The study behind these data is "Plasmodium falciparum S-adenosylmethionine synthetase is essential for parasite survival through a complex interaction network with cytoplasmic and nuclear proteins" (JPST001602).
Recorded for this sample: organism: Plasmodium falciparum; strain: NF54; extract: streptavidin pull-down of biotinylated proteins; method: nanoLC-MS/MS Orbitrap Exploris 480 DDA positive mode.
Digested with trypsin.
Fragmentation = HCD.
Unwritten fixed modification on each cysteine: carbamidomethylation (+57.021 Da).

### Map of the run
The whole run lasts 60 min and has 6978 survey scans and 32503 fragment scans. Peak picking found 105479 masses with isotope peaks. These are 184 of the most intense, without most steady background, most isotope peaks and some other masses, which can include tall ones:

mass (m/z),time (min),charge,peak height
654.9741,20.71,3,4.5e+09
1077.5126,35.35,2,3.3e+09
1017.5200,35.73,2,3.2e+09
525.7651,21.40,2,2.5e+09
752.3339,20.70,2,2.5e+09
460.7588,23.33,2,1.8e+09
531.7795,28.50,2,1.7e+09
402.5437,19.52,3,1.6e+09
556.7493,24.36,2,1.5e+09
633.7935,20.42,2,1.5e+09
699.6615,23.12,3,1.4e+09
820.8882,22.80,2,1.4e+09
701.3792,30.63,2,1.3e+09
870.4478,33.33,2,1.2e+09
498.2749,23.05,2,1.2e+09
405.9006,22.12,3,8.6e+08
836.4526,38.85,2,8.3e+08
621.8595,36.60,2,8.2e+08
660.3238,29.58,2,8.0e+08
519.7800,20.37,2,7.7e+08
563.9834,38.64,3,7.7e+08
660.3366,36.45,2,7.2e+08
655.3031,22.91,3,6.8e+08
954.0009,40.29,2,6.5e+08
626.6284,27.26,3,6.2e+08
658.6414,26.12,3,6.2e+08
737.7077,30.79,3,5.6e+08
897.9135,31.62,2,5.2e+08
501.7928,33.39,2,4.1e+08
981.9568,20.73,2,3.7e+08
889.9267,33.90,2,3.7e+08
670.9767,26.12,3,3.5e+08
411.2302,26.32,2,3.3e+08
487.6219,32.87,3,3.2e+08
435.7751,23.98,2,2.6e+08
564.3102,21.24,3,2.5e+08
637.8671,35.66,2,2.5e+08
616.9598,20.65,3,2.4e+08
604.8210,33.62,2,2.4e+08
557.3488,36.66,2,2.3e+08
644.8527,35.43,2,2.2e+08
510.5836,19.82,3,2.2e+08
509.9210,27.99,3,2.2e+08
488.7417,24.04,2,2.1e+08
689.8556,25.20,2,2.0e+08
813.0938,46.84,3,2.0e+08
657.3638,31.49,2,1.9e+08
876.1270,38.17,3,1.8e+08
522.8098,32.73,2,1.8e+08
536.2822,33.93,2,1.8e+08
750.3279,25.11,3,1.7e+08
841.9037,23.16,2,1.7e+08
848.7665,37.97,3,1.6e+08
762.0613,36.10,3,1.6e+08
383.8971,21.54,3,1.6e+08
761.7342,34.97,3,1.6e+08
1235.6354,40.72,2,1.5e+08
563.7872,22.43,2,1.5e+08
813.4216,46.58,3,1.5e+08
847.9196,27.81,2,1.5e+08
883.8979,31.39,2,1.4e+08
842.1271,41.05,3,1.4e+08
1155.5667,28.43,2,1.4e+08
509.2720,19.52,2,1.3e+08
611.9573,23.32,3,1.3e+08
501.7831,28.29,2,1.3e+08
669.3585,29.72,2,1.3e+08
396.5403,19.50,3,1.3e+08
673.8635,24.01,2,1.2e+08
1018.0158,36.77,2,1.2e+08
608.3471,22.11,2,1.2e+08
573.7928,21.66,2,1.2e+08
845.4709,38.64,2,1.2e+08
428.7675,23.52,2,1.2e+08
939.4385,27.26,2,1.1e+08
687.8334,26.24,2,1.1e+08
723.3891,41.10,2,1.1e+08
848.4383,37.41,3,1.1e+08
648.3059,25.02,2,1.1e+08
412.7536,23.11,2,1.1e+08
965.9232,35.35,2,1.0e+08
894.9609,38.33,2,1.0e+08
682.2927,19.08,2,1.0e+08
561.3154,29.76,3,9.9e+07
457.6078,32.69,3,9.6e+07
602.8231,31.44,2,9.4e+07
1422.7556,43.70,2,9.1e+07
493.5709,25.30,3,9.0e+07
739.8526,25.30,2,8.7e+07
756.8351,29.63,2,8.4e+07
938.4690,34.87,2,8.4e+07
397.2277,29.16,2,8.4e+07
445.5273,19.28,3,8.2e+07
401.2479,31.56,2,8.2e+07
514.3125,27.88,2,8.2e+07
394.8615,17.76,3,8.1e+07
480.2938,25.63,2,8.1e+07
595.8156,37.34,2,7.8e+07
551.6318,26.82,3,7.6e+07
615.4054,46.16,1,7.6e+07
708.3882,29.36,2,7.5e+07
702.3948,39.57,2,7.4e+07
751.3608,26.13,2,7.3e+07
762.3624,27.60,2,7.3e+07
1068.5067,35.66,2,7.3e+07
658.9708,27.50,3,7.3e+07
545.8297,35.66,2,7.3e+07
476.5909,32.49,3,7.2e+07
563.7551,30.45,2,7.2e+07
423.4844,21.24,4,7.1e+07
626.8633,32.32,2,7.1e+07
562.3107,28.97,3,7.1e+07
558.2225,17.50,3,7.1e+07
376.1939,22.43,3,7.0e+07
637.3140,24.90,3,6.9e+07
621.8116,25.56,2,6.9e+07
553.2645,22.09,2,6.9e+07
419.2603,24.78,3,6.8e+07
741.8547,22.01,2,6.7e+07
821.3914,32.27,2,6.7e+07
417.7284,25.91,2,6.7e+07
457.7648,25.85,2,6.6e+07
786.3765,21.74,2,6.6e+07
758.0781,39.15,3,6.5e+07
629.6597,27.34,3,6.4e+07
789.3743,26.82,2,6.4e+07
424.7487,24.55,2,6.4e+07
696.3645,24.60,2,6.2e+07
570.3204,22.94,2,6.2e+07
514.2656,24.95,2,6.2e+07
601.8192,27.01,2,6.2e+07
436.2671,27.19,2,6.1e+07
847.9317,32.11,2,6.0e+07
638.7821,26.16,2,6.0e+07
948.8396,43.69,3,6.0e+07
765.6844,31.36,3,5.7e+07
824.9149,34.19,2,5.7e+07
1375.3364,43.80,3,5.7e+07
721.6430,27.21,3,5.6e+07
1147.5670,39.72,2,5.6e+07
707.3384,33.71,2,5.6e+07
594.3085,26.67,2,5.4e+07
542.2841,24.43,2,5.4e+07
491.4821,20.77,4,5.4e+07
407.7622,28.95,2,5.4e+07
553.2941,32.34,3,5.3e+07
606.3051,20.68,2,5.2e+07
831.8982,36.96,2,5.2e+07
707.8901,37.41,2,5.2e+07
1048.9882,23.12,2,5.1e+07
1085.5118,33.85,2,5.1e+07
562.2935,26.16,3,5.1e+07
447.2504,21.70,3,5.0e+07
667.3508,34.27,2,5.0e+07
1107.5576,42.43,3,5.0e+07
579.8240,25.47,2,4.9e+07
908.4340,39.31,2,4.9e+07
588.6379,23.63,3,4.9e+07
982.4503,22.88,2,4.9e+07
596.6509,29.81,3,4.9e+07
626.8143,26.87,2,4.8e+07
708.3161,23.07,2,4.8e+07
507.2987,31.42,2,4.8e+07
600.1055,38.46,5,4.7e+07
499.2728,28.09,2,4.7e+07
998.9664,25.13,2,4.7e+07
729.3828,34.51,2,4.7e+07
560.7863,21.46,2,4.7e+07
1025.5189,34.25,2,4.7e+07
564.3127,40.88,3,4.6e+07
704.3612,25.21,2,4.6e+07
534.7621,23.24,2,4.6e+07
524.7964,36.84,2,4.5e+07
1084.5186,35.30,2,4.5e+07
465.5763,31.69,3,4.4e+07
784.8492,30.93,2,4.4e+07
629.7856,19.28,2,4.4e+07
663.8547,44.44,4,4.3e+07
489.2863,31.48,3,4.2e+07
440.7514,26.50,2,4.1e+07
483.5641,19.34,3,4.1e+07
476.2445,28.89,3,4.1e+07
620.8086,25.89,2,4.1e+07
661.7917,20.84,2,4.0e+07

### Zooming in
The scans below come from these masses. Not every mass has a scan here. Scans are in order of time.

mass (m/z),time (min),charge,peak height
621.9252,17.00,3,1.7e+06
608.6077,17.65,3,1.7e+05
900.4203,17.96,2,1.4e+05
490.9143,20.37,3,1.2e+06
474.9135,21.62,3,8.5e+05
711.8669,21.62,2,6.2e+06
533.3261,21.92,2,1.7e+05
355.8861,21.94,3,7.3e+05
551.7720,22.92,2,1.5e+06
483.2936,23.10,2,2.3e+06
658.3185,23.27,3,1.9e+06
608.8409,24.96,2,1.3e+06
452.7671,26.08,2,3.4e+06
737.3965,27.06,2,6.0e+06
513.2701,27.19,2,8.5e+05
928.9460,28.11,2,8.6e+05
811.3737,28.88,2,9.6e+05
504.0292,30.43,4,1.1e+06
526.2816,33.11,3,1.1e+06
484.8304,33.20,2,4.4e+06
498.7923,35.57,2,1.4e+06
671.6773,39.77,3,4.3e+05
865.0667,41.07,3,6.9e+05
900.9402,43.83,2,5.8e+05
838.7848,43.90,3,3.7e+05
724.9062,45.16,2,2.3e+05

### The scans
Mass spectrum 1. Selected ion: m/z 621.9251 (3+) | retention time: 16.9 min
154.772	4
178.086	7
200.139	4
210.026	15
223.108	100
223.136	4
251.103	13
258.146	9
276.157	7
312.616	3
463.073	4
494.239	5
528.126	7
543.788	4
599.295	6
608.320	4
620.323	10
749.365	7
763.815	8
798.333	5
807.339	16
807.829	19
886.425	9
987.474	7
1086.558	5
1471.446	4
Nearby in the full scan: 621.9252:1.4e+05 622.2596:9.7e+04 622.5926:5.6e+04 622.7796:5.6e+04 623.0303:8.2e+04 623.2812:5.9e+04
Proposed sequence: no reliable match

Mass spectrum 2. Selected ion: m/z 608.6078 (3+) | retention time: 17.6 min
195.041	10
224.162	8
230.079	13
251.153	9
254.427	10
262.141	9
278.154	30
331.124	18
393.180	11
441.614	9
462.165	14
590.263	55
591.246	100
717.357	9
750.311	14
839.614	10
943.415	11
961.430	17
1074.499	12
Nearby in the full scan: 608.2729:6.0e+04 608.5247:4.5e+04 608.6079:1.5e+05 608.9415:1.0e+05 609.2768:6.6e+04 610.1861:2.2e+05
Proposed sequence: NDDNKYIEDNNNIDK
Reliability: good
Close rivals: none close
Assignments: y2 = 262.14; y6 = 717.36; y8 = 961.43; b2 = 230.08; b6 = 750.31; y8-H2O = 943.42

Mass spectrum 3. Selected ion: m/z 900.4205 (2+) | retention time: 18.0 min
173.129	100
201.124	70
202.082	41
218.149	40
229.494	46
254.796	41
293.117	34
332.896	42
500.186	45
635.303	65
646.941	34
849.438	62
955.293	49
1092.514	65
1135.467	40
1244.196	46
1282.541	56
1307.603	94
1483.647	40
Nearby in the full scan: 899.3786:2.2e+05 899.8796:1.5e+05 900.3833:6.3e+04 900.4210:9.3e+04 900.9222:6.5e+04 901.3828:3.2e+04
Proposed sequence: TVYESQNETISNTDAK
Reliability: good
Close rivals: none close
Assignments: y2 = 218.15; y6 = 635.30; y8 = 849.44; y10 = 1092.51; y12 = 1307.60; b2 = 201.12; a2 = 173.13; int. SN = 202.08

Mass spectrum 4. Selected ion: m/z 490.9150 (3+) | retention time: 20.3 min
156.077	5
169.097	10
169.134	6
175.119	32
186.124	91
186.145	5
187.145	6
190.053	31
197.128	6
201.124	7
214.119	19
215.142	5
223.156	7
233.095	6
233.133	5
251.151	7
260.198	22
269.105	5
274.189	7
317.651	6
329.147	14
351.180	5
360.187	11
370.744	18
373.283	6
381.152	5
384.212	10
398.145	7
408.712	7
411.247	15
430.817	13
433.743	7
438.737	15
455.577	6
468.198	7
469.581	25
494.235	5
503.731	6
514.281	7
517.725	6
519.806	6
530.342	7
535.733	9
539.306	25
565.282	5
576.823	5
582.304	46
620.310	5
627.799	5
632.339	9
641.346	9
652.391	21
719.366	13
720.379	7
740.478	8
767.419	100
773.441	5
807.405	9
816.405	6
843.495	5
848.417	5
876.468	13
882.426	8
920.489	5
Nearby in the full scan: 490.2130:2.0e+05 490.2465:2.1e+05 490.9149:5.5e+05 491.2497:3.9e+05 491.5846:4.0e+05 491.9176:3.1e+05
Proposed sequence: [Acetyl]-M[Oxidation]ENHKDDAVLLK
Reliability: good
Close rivals: none close
Assignments: y2 = 260.20; y3 = 373.28; y3++ = 187.15; y7 = 773.44; y9++ = 519.81; y10++ = 576.82; y11++ = 641.35; b1 = 190.05; y11-H2O++ = 632.34; p-CH4SO+++ = 469.58

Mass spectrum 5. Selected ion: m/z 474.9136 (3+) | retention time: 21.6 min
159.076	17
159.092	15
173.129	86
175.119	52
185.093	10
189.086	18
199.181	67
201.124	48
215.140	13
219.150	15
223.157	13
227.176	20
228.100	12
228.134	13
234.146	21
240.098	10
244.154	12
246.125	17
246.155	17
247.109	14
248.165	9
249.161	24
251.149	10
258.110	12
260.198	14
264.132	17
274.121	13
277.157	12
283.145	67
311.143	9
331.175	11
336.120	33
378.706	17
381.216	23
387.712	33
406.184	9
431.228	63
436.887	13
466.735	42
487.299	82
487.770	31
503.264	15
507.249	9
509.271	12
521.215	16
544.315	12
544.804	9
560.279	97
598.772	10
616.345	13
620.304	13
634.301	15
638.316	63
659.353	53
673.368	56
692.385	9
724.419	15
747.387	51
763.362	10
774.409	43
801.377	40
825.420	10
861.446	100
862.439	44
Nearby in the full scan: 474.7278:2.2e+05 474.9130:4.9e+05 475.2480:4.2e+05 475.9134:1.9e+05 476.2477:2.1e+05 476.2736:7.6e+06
Proposed sequence: DGYLISTGEPSKR
Reliability: firm
Close rivals: none close
Assignments: y1 = 175.12; y4 = 487.30; y4++ = 244.15; y5 = 616.35; y6 = 673.37; y7 = 774.41; y7++ = 387.71; y8 = 861.45; y8++ = 431.23; y9++ = 487.77; y10++ = 544.32; b3 = 336.12; y7-H2O++ = 378.71
Further peaks fit a co-eluting peptide: FYEQFSK, 2+, precursor 474.73. Ions: y2 = 234.15; b2 = 311.14; y3 = 381.22; y4 = 509.27; y5 = 638.32; y6 = 801.38

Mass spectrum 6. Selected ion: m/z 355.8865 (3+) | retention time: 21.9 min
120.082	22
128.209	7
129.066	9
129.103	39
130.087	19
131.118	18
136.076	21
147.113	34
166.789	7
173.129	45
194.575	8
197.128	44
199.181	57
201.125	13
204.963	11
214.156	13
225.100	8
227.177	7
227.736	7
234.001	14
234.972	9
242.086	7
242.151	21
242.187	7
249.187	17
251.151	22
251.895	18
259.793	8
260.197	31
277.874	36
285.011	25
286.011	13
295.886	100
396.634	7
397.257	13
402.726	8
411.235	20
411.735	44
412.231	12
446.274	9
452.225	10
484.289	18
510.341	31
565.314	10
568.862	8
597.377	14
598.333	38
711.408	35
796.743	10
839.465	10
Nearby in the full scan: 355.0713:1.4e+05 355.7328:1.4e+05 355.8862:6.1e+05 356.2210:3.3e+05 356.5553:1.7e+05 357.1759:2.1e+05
Proposed sequence: IIQINSHLK
Reliability: firm
Close rivals: none close
Assignments: y1 = 147.11; y2 = 260.20; y3 = 397.26; y4 = 484.29; y5 = 598.33; b2 = 227.18; y1-H2O = 129.10; y1-NH3 = 130.09; y2-H2O = 242.19; y7-H2O++ = 411.24; a2 = 199.18; int. INSH = 452.23

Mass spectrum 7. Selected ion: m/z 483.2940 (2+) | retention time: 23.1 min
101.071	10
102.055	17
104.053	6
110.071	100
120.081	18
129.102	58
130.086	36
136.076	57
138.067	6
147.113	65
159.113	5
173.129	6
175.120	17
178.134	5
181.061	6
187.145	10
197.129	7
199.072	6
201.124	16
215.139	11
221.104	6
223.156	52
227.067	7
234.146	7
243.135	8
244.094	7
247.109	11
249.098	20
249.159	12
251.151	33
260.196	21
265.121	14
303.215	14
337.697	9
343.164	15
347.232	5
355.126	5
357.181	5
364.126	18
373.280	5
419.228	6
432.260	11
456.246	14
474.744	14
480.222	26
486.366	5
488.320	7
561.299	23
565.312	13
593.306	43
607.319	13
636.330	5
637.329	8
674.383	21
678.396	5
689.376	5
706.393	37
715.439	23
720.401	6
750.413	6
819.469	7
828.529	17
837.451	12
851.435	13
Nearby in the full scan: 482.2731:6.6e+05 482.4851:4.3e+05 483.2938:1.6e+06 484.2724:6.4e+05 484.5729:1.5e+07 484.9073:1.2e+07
Proposed sequence: HINDIIIK
Reliability: firm
Close rivals: none close
Assignments: y1 = 147.11; y2 = 260.20; y3 = 373.28; y4 = 486.37; y6 = 715.44; y7 = 828.53; b2 = 251.15; b4 = 480.22; b5 = 593.31; b6 = 706.39; b7 = 819.47; y1-H2O = 129.10; y1-NH3 = 130.09; a2 = 223.16; a5 = 565.31; a6 = 678.40; int. IND = 343.16; int. INDI = 456.25; imm. H = 110.07

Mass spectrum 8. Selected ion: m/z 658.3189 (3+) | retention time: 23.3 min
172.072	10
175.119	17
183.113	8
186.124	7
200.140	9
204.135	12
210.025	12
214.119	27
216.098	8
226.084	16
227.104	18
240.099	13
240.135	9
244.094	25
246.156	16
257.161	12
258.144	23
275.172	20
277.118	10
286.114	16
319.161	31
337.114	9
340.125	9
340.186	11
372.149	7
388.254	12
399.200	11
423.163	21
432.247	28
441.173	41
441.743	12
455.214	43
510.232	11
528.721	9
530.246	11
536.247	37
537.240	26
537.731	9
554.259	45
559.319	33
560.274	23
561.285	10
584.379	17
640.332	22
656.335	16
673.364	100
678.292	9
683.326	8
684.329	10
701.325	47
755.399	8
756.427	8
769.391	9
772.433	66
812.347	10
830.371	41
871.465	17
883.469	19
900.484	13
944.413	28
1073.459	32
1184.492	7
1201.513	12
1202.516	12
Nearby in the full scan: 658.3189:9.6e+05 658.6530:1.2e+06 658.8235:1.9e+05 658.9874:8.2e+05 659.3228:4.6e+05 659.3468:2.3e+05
Proposed sequence: DSHTIFENEQVNGNIQK
Reliability: firm
Close rivals: none close
Assignments: y2 = 275.17; y3 = 388.25; y5 = 559.32; y6 = 673.36; y7 = 772.43; y8 = 900.48; b3 = 340.13; b4 = 441.17; b5 = 554.26; b6 = 701.33; b7 = 830.37; b8 = 944.41; b9 = 1073.46; b10 = 1201.51; y2-H2O = 257.16; y2-NH3 = 258.14; y6-NH3 = 656.34; y7-NH3 = 755.40; y8-NH3 = 883.47; b4-H2O = 423.16; b5-H2O = 536.25; b9-NH3++ = 528.72; b10-NH3 = 1184.49; int. NG = 172.07; int. VN-CO = 186.12; int. VN = 214.12; int. EN-CO = 216.10; int. EN-H2O = 226.08; int. EN = 244.09; int. FE = 277.12; int. NGN = 286.11; int. NEQ = 372.15; int. QVNG = 399.20; b10 13C = 1202.52

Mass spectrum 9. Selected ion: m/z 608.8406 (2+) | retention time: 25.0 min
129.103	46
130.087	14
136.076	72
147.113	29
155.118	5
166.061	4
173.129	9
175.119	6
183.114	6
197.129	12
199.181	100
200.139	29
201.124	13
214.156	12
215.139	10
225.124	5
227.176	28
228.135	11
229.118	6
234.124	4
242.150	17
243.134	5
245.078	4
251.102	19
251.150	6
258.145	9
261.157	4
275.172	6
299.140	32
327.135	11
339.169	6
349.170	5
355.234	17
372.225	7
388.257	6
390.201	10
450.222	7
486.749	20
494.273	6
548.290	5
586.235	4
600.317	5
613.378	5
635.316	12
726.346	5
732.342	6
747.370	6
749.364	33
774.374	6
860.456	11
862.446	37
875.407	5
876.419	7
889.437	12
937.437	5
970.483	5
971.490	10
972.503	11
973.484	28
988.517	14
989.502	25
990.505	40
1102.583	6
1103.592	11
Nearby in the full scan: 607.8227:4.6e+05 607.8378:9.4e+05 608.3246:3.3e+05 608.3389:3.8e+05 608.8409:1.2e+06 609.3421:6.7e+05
Proposed sequence: IIQINSCLQK
Reliability: firm
Close rivals: none close
Assignments: y1 = 147.11; y2 = 275.17; y3 = 388.26; y4 = 548.29; y5 = 635.32; y6 = 749.36; y7 = 862.45; y8 = 990.51; y9 = 1103.59; b2 = 227.18; b3 = 355.23; y1-H2O = 129.10; y1-NH3 = 130.09; y2-NH3 = 258.15; y6-NH3 = 732.34; y8-H2O = 972.50; y8-NH3 = 973.48; y8-H2O++ = 486.75; a2 = 199.18; int. IN-CO = 200.14; int. IQ-CO = 214.16; int. IN = 228.14; int. IQ = 242.15

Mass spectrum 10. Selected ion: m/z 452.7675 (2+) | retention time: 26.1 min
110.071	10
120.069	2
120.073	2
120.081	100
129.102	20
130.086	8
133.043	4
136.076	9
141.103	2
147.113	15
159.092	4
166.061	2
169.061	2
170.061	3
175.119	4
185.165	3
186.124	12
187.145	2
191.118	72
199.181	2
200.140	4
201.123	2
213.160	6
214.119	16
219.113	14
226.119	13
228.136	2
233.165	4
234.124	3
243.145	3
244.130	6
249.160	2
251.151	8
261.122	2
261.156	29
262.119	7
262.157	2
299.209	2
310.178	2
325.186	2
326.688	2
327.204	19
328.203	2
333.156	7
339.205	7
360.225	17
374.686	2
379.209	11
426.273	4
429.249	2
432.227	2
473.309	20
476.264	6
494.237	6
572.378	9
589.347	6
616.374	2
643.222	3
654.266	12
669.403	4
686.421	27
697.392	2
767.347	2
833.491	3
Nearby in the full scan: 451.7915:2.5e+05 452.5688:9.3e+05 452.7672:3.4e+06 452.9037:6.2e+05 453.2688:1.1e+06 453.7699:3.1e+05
Proposed sequence: AFNVLVNK
Reliability: firm
Close rivals: none close
Assignments: y1 = 147.11; y2 = 261.16; y3 = 360.23; y4 = 473.31; y5 = 572.38; y6 = 686.42; y7 = 833.49; b2 = 219.11; b3 = 333.16; b4 = 432.23; y1-H2O = 129.10; y1-NH3 = 130.09; y2-H2O = 243.15; y2-NH3 = 244.13; a2 = 191.12; int. VL-CO = 185.17; int. NV-CO = 186.12; int. VL = 213.16; int. NV = 214.12; int. FN-CO = 234.12; int. FN = 262.12; int. NVL = 327.20; int. NVLV = 426.27; imm. F = 120.08
Further peaks fit a co-eluting peptide: IHPQIICDGFR, 3+, precursor 452.57. Ions: y1 = 175.12; b2 = 251.15; y3 = 379.21; b4 = 476.26; y4 = 494.24; b5 = 589.35; y5 = 654.27; y6 = 767.35

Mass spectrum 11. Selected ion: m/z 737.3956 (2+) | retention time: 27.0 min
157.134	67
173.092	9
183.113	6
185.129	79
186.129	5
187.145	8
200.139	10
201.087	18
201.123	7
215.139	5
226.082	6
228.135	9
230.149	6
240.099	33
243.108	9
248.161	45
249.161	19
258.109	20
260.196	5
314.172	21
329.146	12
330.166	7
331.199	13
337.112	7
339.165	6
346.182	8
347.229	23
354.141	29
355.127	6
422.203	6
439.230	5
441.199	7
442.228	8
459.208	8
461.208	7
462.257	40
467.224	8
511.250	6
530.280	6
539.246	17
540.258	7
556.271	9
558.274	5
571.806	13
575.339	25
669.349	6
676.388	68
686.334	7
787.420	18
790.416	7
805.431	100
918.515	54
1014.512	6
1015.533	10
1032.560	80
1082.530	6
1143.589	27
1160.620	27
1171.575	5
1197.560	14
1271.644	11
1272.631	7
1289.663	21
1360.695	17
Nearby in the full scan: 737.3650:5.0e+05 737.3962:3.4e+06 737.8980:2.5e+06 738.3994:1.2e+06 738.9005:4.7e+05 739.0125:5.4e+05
Proposed sequence: LAEQNLETLDVTK
Reliability: firm
Close rivals: none close
Assignments: y2 = 248.16; y3 = 347.23; y4 = 462.26; y5 = 575.34; y6 = 676.39; y7 = 805.43; y8 = 918.52; y9 = 1032.56; y10 = 1160.62; y11 = 1289.66; y12 = 1360.70; b2 = 185.13; b3 = 314.17; b4 = 442.23; b5 = 556.27; y2-H2O = 230.15; y7-H2O = 787.42; y9-NH3 = 1015.53; y10-NH3 = 1143.59; y10-H2O++ = 571.81; y11-H2O = 1271.64; y11-NH3 = 1272.63; b5-NH3 = 539.25; a2 = 157.13; int. AE-CO = 173.09; int. VT-H2O = 183.11; int. TL-CO = 187.15; int. NL-CO = 200.14; int. AE = 201.09; int. VT = 201.12; int. TL = 215.14; int. NL = 228.14; int. EQ-H2O = 240.10; int. QN = 243.11; int. EQ = 258.11; int. AEQ = 329.15; int. TLD = 330.17; int. ETLD = 459.21

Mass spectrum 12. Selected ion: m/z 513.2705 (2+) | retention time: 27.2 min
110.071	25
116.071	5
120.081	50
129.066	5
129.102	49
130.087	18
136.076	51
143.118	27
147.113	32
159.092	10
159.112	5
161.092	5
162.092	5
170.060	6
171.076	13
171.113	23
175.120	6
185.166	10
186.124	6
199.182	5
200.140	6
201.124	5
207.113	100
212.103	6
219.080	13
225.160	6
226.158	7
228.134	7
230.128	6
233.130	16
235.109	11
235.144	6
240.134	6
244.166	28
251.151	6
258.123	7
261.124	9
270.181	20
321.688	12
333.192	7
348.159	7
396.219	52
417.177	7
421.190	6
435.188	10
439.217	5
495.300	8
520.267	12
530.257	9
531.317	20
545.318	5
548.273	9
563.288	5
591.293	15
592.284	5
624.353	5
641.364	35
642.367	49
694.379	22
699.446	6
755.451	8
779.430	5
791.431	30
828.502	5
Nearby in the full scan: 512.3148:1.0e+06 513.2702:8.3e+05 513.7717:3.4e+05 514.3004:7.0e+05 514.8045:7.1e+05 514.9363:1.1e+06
Proposed sequence: SFPYSSLPK
Reliability: firm
Close rivals: none close
Assignments: y1 = 147.11; y2 = 244.17; y5 = 531.32; y6 = 694.38; y7 = 791.43; y7++ = 396.22; b2 = 235.11; y1-H2O = 129.10; y1-NH3 = 130.09; y2-H2O = 226.16; a2 = 207.11; int. SL = 201.12; int. PY-CO = 233.13; int. PY = 261.12; int. PYS = 348.16; int. PYSS = 435.19; int. PYSSL = 548.27; imm. F = 120.08; imm. Y = 136.08

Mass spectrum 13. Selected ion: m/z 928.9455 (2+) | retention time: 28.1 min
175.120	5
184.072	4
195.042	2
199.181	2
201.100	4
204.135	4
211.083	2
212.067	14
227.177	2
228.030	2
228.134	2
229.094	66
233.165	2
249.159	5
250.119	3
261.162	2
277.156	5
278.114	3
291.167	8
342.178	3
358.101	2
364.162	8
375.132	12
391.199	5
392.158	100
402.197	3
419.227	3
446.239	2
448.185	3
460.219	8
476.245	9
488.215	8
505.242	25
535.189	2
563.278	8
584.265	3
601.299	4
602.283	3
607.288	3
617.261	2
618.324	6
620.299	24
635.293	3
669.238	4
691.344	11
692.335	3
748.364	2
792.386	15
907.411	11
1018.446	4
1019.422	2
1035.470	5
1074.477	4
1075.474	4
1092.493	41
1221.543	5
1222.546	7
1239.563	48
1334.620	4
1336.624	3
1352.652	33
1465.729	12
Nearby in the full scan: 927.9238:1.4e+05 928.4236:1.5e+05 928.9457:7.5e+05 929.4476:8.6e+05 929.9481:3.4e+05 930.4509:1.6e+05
Proposed sequence: NNYIIFGQDTAGSGQSGK
Reliability: firm
Close rivals: none close
Assignments: y2 = 204.14; y3 = 291.17; y4 = 419.23; y5 = 476.25; y6 = 563.28; y7 = 620.30; y8 = 691.34; y9 = 792.39; y10 = 907.41; y11 = 1035.47; y12 = 1092.49; y13 = 1239.56; y14 = 1352.65; y15 = 1465.73; b2 = 229.09; b3 = 392.16; b4 = 505.24; b5 = 618.32; y4-NH3 = 402.20; y7-H2O = 602.28; y11-NH3 = 1018.45; y12-H2O = 1074.48; y12-NH3 = 1075.47; y13-H2O = 1221.54; y13-NH3 = 1222.55; b2-H2O = 211.08; b2-NH3 = 212.07; b3-NH3 = 375.13; b4-NH3 = 488.22; b5-NH3 = 601.30; b6-NH3 = 748.36; a2 = 201.10; a3 = 364.16; int. II-CO = 199.18; int. II = 227.18; int. IF-CO = 233.17; int. YI-CO = 249.16; int. NY-CO = 250.12; int. IF = 261.16; int. YI = 277.16; int. NY = 278.11; int. NYI = 391.20; int. IFGQ = 446.24; int. FGQD = 448.19

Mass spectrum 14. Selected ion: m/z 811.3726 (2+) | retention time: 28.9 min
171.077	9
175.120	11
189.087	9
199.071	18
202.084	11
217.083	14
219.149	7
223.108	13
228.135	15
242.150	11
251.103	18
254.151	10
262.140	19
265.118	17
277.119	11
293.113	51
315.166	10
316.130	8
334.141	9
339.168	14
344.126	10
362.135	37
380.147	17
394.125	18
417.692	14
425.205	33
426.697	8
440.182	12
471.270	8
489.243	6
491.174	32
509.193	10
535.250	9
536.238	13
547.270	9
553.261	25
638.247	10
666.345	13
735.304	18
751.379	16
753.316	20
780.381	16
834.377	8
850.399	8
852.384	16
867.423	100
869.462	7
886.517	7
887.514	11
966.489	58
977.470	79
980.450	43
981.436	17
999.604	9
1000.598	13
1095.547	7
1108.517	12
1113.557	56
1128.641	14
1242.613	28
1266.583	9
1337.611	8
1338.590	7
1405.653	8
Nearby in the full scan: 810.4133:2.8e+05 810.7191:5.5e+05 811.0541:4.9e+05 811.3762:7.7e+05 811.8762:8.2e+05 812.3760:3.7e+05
Proposed sequence: ESYEFVSNLQYDK
Reliability: firm
Close rivals: none close
Assignments: y2 = 262.14; y3 = 425.21; y4 = 553.26; y5 = 666.35; y6 = 780.38; y7 = 867.42; y8 = 966.49; y9 = 1113.56; y10 = 1242.61; y11 = 1405.65; b2 = 217.08; b3 = 380.15; b4 = 509.19; y4-H2O = 535.25; y4-NH3 = 536.24; y7-NH3 = 850.40; y9-H2O = 1095.55; b2-H2O = 199.07; b3-H2O = 362.14; b4-H2O = 491.17; b5-H2O = 638.25; a2 = 189.09; int. SN = 202.08; int. SY-CO = 223.11; int. NL = 228.14; int. LQ = 242.15; int. SY = 251.10; int. YE-CO = 265.12; int. EF = 277.12; int. YE = 293.11; int. SNL = 315.17; int. YEF = 440.18

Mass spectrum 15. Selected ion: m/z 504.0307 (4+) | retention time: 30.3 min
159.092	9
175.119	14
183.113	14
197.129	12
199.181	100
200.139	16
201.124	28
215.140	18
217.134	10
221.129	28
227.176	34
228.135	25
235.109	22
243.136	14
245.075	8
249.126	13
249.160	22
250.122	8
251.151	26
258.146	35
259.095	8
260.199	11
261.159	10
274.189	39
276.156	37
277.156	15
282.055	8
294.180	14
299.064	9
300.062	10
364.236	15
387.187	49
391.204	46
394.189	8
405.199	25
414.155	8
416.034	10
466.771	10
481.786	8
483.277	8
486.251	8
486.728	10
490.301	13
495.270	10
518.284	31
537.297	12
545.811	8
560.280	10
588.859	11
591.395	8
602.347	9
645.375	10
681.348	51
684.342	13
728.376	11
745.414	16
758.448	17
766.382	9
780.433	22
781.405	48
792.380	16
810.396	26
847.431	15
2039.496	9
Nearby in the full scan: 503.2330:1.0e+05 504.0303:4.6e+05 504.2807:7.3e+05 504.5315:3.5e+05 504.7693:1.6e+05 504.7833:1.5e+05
Proposed sequence: IILHLKEDQLEYLEEK
Reliability: firm
Close rivals: none close
Assignments: y2 = 276.16; y3 = 405.20; y4 = 518.28; y5 = 681.35; y6 = 810.40; b2 = 227.18; b8++ = 481.79; b9++ = 545.81; y2-H2O = 258.15; y3-H2O = 387.19; y6-H2O = 792.38; b9-NH3++ = 537.30; a2 = 199.18; int. ILH = 364.24

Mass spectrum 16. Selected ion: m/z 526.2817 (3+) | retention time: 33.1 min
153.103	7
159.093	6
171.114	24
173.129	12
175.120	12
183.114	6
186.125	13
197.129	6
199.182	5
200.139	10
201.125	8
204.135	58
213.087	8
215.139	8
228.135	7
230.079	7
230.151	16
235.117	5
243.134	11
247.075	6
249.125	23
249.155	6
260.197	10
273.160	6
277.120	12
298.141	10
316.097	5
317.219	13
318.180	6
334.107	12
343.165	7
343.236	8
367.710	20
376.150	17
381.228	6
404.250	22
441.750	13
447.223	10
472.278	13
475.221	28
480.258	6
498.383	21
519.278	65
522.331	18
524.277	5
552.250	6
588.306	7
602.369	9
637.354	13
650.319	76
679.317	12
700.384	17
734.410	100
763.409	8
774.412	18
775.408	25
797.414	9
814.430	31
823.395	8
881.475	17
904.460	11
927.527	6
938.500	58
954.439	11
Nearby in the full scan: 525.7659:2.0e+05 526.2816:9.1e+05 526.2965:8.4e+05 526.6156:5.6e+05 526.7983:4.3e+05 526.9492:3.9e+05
Proposed sequence: TKIEIDNLMDSIGK
Reliability: firm
Close rivals: none close
Assignments: y2 = 204.14; y3 = 317.22; y4 = 404.25; y5 = 519.28; y6 = 650.32; y7 = 763.41; b2 = 230.15; b3 = 343.24; b4 = 472.28; b6 = 700.38; b7 = 814.43; b8 = 927.53; y2-H2O = 186.13; b7-NH3 = 797.41; int. MDS-H2O = 316.10; int. MDS = 334.11; int. IDN = 343.17

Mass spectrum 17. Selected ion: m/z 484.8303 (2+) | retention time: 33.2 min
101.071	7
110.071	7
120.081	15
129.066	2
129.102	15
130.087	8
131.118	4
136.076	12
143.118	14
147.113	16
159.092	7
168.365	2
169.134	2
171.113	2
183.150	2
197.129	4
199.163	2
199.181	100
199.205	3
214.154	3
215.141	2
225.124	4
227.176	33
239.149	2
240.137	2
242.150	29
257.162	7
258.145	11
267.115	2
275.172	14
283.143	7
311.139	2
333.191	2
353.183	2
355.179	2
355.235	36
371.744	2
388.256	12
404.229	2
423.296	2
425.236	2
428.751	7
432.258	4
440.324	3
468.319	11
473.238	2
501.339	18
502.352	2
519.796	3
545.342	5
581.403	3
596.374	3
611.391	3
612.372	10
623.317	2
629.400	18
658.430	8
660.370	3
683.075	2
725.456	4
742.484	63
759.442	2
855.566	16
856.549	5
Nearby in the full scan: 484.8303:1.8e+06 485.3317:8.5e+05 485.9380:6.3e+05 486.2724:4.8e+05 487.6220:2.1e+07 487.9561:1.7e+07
Proposed sequence: IIIQLLQK
Reliability: firm
Close rivals: none close
Assignments: y1 = 147.11; y2 = 275.17; y3 = 388.26; y4 = 501.34; y5 = 629.40; y6 = 742.48; y6++ = 371.74; y7 = 855.57; b2 = 227.18; b4 = 468.32; b5 = 581.40; y1-H2O = 129.10; y1-NH3 = 130.09; y2-H2O = 257.16; y2-NH3 = 258.15; y5-NH3 = 612.37; y6-NH3 = 725.46; a2 = 199.18; a4 = 440.32; int. IQ-CO = 214.15; int. IQ = 242.15; int. IIQ = 355.24; imm. Q = 101.07

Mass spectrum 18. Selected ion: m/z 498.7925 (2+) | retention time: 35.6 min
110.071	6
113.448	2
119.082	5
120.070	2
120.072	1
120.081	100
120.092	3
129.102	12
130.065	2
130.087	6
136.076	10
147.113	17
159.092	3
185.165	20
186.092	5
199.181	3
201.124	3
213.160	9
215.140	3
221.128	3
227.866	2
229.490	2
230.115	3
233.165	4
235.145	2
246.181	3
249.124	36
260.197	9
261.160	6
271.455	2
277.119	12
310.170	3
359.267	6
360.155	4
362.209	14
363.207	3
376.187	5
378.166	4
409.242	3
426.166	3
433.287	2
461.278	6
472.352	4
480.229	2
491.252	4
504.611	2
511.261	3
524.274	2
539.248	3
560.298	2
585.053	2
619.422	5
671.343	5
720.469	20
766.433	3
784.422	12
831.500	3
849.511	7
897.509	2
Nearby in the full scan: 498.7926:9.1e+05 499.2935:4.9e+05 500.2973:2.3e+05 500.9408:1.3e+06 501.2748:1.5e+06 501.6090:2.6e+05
Proposed sequence: FETFLVIK
Reliability: firm
Close rivals: none close
Assignments: y1 = 147.11; y2 = 260.20; y3 = 359.27; y4 = 472.35; y5 = 619.42; y6 = 720.47; y7 = 849.51; b2 = 277.12; b3 = 378.17; y1-H2O = 129.10; y1-NH3 = 130.09; y7-H2O = 831.50; b3-H2O = 360.16; a2 = 249.12; int. LV-CO = 185.17; int. LV = 213.16; int. FL-CO = 233.17; int. FL = 261.16; int. TFL = 362.21; int. TFLV = 461.28; int. ETFL = 491.25; imm. F = 120.08

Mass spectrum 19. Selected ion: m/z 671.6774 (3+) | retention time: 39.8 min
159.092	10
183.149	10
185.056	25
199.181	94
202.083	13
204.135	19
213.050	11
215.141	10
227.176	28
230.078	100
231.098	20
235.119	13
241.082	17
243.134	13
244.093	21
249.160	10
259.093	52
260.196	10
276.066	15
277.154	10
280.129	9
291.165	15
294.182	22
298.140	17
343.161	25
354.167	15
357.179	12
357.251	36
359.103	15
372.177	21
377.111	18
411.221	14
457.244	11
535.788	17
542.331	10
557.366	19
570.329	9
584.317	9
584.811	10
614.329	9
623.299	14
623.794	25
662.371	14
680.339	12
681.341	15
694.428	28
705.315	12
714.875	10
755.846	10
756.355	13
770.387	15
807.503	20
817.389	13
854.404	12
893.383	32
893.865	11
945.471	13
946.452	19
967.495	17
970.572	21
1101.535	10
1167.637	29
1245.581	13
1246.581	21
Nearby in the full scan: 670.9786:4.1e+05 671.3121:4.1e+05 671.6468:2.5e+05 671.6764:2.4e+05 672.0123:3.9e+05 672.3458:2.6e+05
Proposed sequence: DNLIENFPHSYIIYFK
Reliability: firm
Close rivals: none close
Assignments: y2 = 294.18; y3 = 457.24; y4 = 570.33; y8++ = 535.79; y9 = 1167.64; y9++ = 584.32; y11++ = 714.88; b2 = 230.08; b3 = 343.16; y2-NH3 = 277.15; b2-NH3 = 213.05; b13-NH3++ = 770.39; a2 = 202.08; int. IEN = 357.18

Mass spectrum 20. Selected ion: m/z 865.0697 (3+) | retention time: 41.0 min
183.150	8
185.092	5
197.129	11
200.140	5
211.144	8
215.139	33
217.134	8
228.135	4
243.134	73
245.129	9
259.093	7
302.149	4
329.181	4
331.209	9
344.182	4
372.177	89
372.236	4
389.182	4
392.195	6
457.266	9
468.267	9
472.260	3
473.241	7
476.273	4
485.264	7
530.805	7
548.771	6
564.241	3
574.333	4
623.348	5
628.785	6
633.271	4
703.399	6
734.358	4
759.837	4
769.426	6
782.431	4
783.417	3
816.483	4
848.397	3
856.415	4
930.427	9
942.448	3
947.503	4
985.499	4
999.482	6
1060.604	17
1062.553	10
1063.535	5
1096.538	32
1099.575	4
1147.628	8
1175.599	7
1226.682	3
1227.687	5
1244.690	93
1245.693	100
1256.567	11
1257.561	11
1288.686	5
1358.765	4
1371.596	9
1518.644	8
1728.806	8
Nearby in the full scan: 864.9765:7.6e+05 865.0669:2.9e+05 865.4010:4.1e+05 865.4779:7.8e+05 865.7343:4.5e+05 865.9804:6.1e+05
Proposed sequence: AVDGPFFMPLFDCPGCTNVHGVR
Reliability: firm
Close rivals: none close
Assignments: y3 = 331.21; y4 = 468.27; y7 = 782.43; y8 = 942.45; y9 = 999.48; y10 = 1096.54; y10++ = 548.77; y11 = 1256.57; y11++ = 628.79; y12 = 1371.60; y13 = 1518.64; y13++ = 759.84; y15 = 1728.81; y16++ = 930.43; b7 = 734.36; y11 13C = 1257.56
Further peaks fit a co-eluting peptide: LEEIPSPFLNISEIK, 2+, precursor 864.98. Ions: b2 = 243.13; b3 = 372.18; y4 = 476.27; b4 = 485.26; y6 = 703.40; y7 = 816.48; y9 = 1060.60; y11 = 1244.69

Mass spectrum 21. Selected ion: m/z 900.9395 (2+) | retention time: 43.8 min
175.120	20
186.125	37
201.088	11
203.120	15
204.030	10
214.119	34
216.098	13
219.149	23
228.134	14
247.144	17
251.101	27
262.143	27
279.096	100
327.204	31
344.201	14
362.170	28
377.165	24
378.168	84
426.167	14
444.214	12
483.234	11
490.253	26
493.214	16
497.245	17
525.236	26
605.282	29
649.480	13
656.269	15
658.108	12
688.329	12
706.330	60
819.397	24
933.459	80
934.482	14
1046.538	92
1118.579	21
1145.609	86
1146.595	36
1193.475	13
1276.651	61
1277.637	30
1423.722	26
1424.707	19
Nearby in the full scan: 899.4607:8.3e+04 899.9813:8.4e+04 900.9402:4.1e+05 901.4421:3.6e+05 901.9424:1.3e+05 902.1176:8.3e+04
Proposed sequence: YDVFMVINITDIDDK
Reliability: firm
Close rivals: none close
Assignments: y2 = 262.14; y3 = 377.17; y4 = 490.25; y5 = 605.28; y6 = 706.33; y7 = 819.40; y8 = 933.46; y9 = 1046.54; y10 = 1145.61; y11 = 1276.65; y12 = 1423.72; b2 = 279.10; b3 = 378.17; b4 = 525.24; b5 = 656.27; b12 = 1424.71; a2 = 251.10; a4 = 497.25; int. VF-CO = 219.15; int. IN = 228.13; int. VF = 247.14; int. VIN = 327.20; int. MVI = 344.20; int. DVF = 362.17; int. NITD = 444.21; int. DVFM = 493.21

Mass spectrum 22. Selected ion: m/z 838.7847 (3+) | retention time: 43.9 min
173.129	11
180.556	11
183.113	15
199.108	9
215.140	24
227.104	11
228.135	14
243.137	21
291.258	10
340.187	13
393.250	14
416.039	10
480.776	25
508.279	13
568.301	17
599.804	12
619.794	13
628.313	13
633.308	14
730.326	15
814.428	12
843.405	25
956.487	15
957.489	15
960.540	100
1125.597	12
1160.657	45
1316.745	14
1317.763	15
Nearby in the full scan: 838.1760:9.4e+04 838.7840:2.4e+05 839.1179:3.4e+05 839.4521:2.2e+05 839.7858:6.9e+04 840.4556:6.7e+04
Proposed sequence: LEEKDDILNQGVTVPEILDFVK
Reliability: good
Close rivals: none close
Assignments: y3 = 393.25; y4 = 508.28; y8 = 960.54; y8++ = 480.78; y10 = 1160.66; y12 = 1316.75; b2 = 243.14; b6 = 730.33; b7 = 843.41; b8 = 956.49; b10++ = 599.80; b11++ = 628.31; b11-NH3++ = 619.79; a2 = 215.14; int. PE-CO = 199.11; int. PE = 227.10; int. LN = 228.14; int. PEI = 340.19; int. PEILD = 568.30; b8 13C = 957.49

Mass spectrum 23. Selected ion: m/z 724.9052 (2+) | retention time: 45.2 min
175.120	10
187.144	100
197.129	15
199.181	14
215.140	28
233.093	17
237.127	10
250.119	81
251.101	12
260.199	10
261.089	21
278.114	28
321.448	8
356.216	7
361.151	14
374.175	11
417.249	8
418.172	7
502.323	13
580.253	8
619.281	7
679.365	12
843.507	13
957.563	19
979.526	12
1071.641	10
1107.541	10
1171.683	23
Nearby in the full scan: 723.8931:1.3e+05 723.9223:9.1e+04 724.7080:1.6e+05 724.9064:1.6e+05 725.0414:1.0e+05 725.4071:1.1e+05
Proposed sequence: NYTLNDLIELIK
Reliability: good
Close rivals: none close
Assignments: y2 = 260.20; y4 = 502.32; y7 = 843.51; y8 = 957.56; y10 = 1171.68; b2 = 278.11; b2-NH3 = 261.09; b3-H2O = 361.15; a2 = 250.12; int. TL-CO = 187.14; int. TL-H2O = 197.13; int. TL = 215.14; int. LIE = 356.22

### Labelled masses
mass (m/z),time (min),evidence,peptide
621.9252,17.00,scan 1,no label
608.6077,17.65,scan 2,NDDNKYIEDNNNIDK
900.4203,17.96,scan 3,TVYESQNETISNTDAK
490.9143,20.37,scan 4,[Acetyl]-M[Oxidation]ENHKDDAVLLK
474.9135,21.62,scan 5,DGYLISTGEPSKR
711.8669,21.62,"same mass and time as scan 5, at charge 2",DGYLISTGEPSKR
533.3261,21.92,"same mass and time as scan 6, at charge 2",IIQINSHLK
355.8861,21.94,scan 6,IIQINSHLK
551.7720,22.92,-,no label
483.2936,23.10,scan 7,HINDIIIK
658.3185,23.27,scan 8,DSHTIFENEQVNGNIQK
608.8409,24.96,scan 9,IIQINSCLQK
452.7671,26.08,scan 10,AFNVLVNK
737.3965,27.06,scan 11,LAEQNLETLDVTK
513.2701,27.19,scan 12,SFPYSSLPK
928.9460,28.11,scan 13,NNYIIFGQDTAGSGQSGK
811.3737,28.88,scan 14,ESYEFVSNLQYDK
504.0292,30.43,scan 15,IILHLKEDQLEYLEEK
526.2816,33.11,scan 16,TKIEIDNLMDSIGK
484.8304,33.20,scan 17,IIIQLLQK
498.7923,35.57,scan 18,FETFLVIK
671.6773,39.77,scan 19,DNLIENFPHSYIIYFK
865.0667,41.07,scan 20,AVDGPFFMPLFDCPGCTNVHGVR
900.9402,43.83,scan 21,YDVFMVINITDIDDK
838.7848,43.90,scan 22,LEEKDDILNQGVTVPEILDFVK
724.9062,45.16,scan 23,NYTLNDLIELIK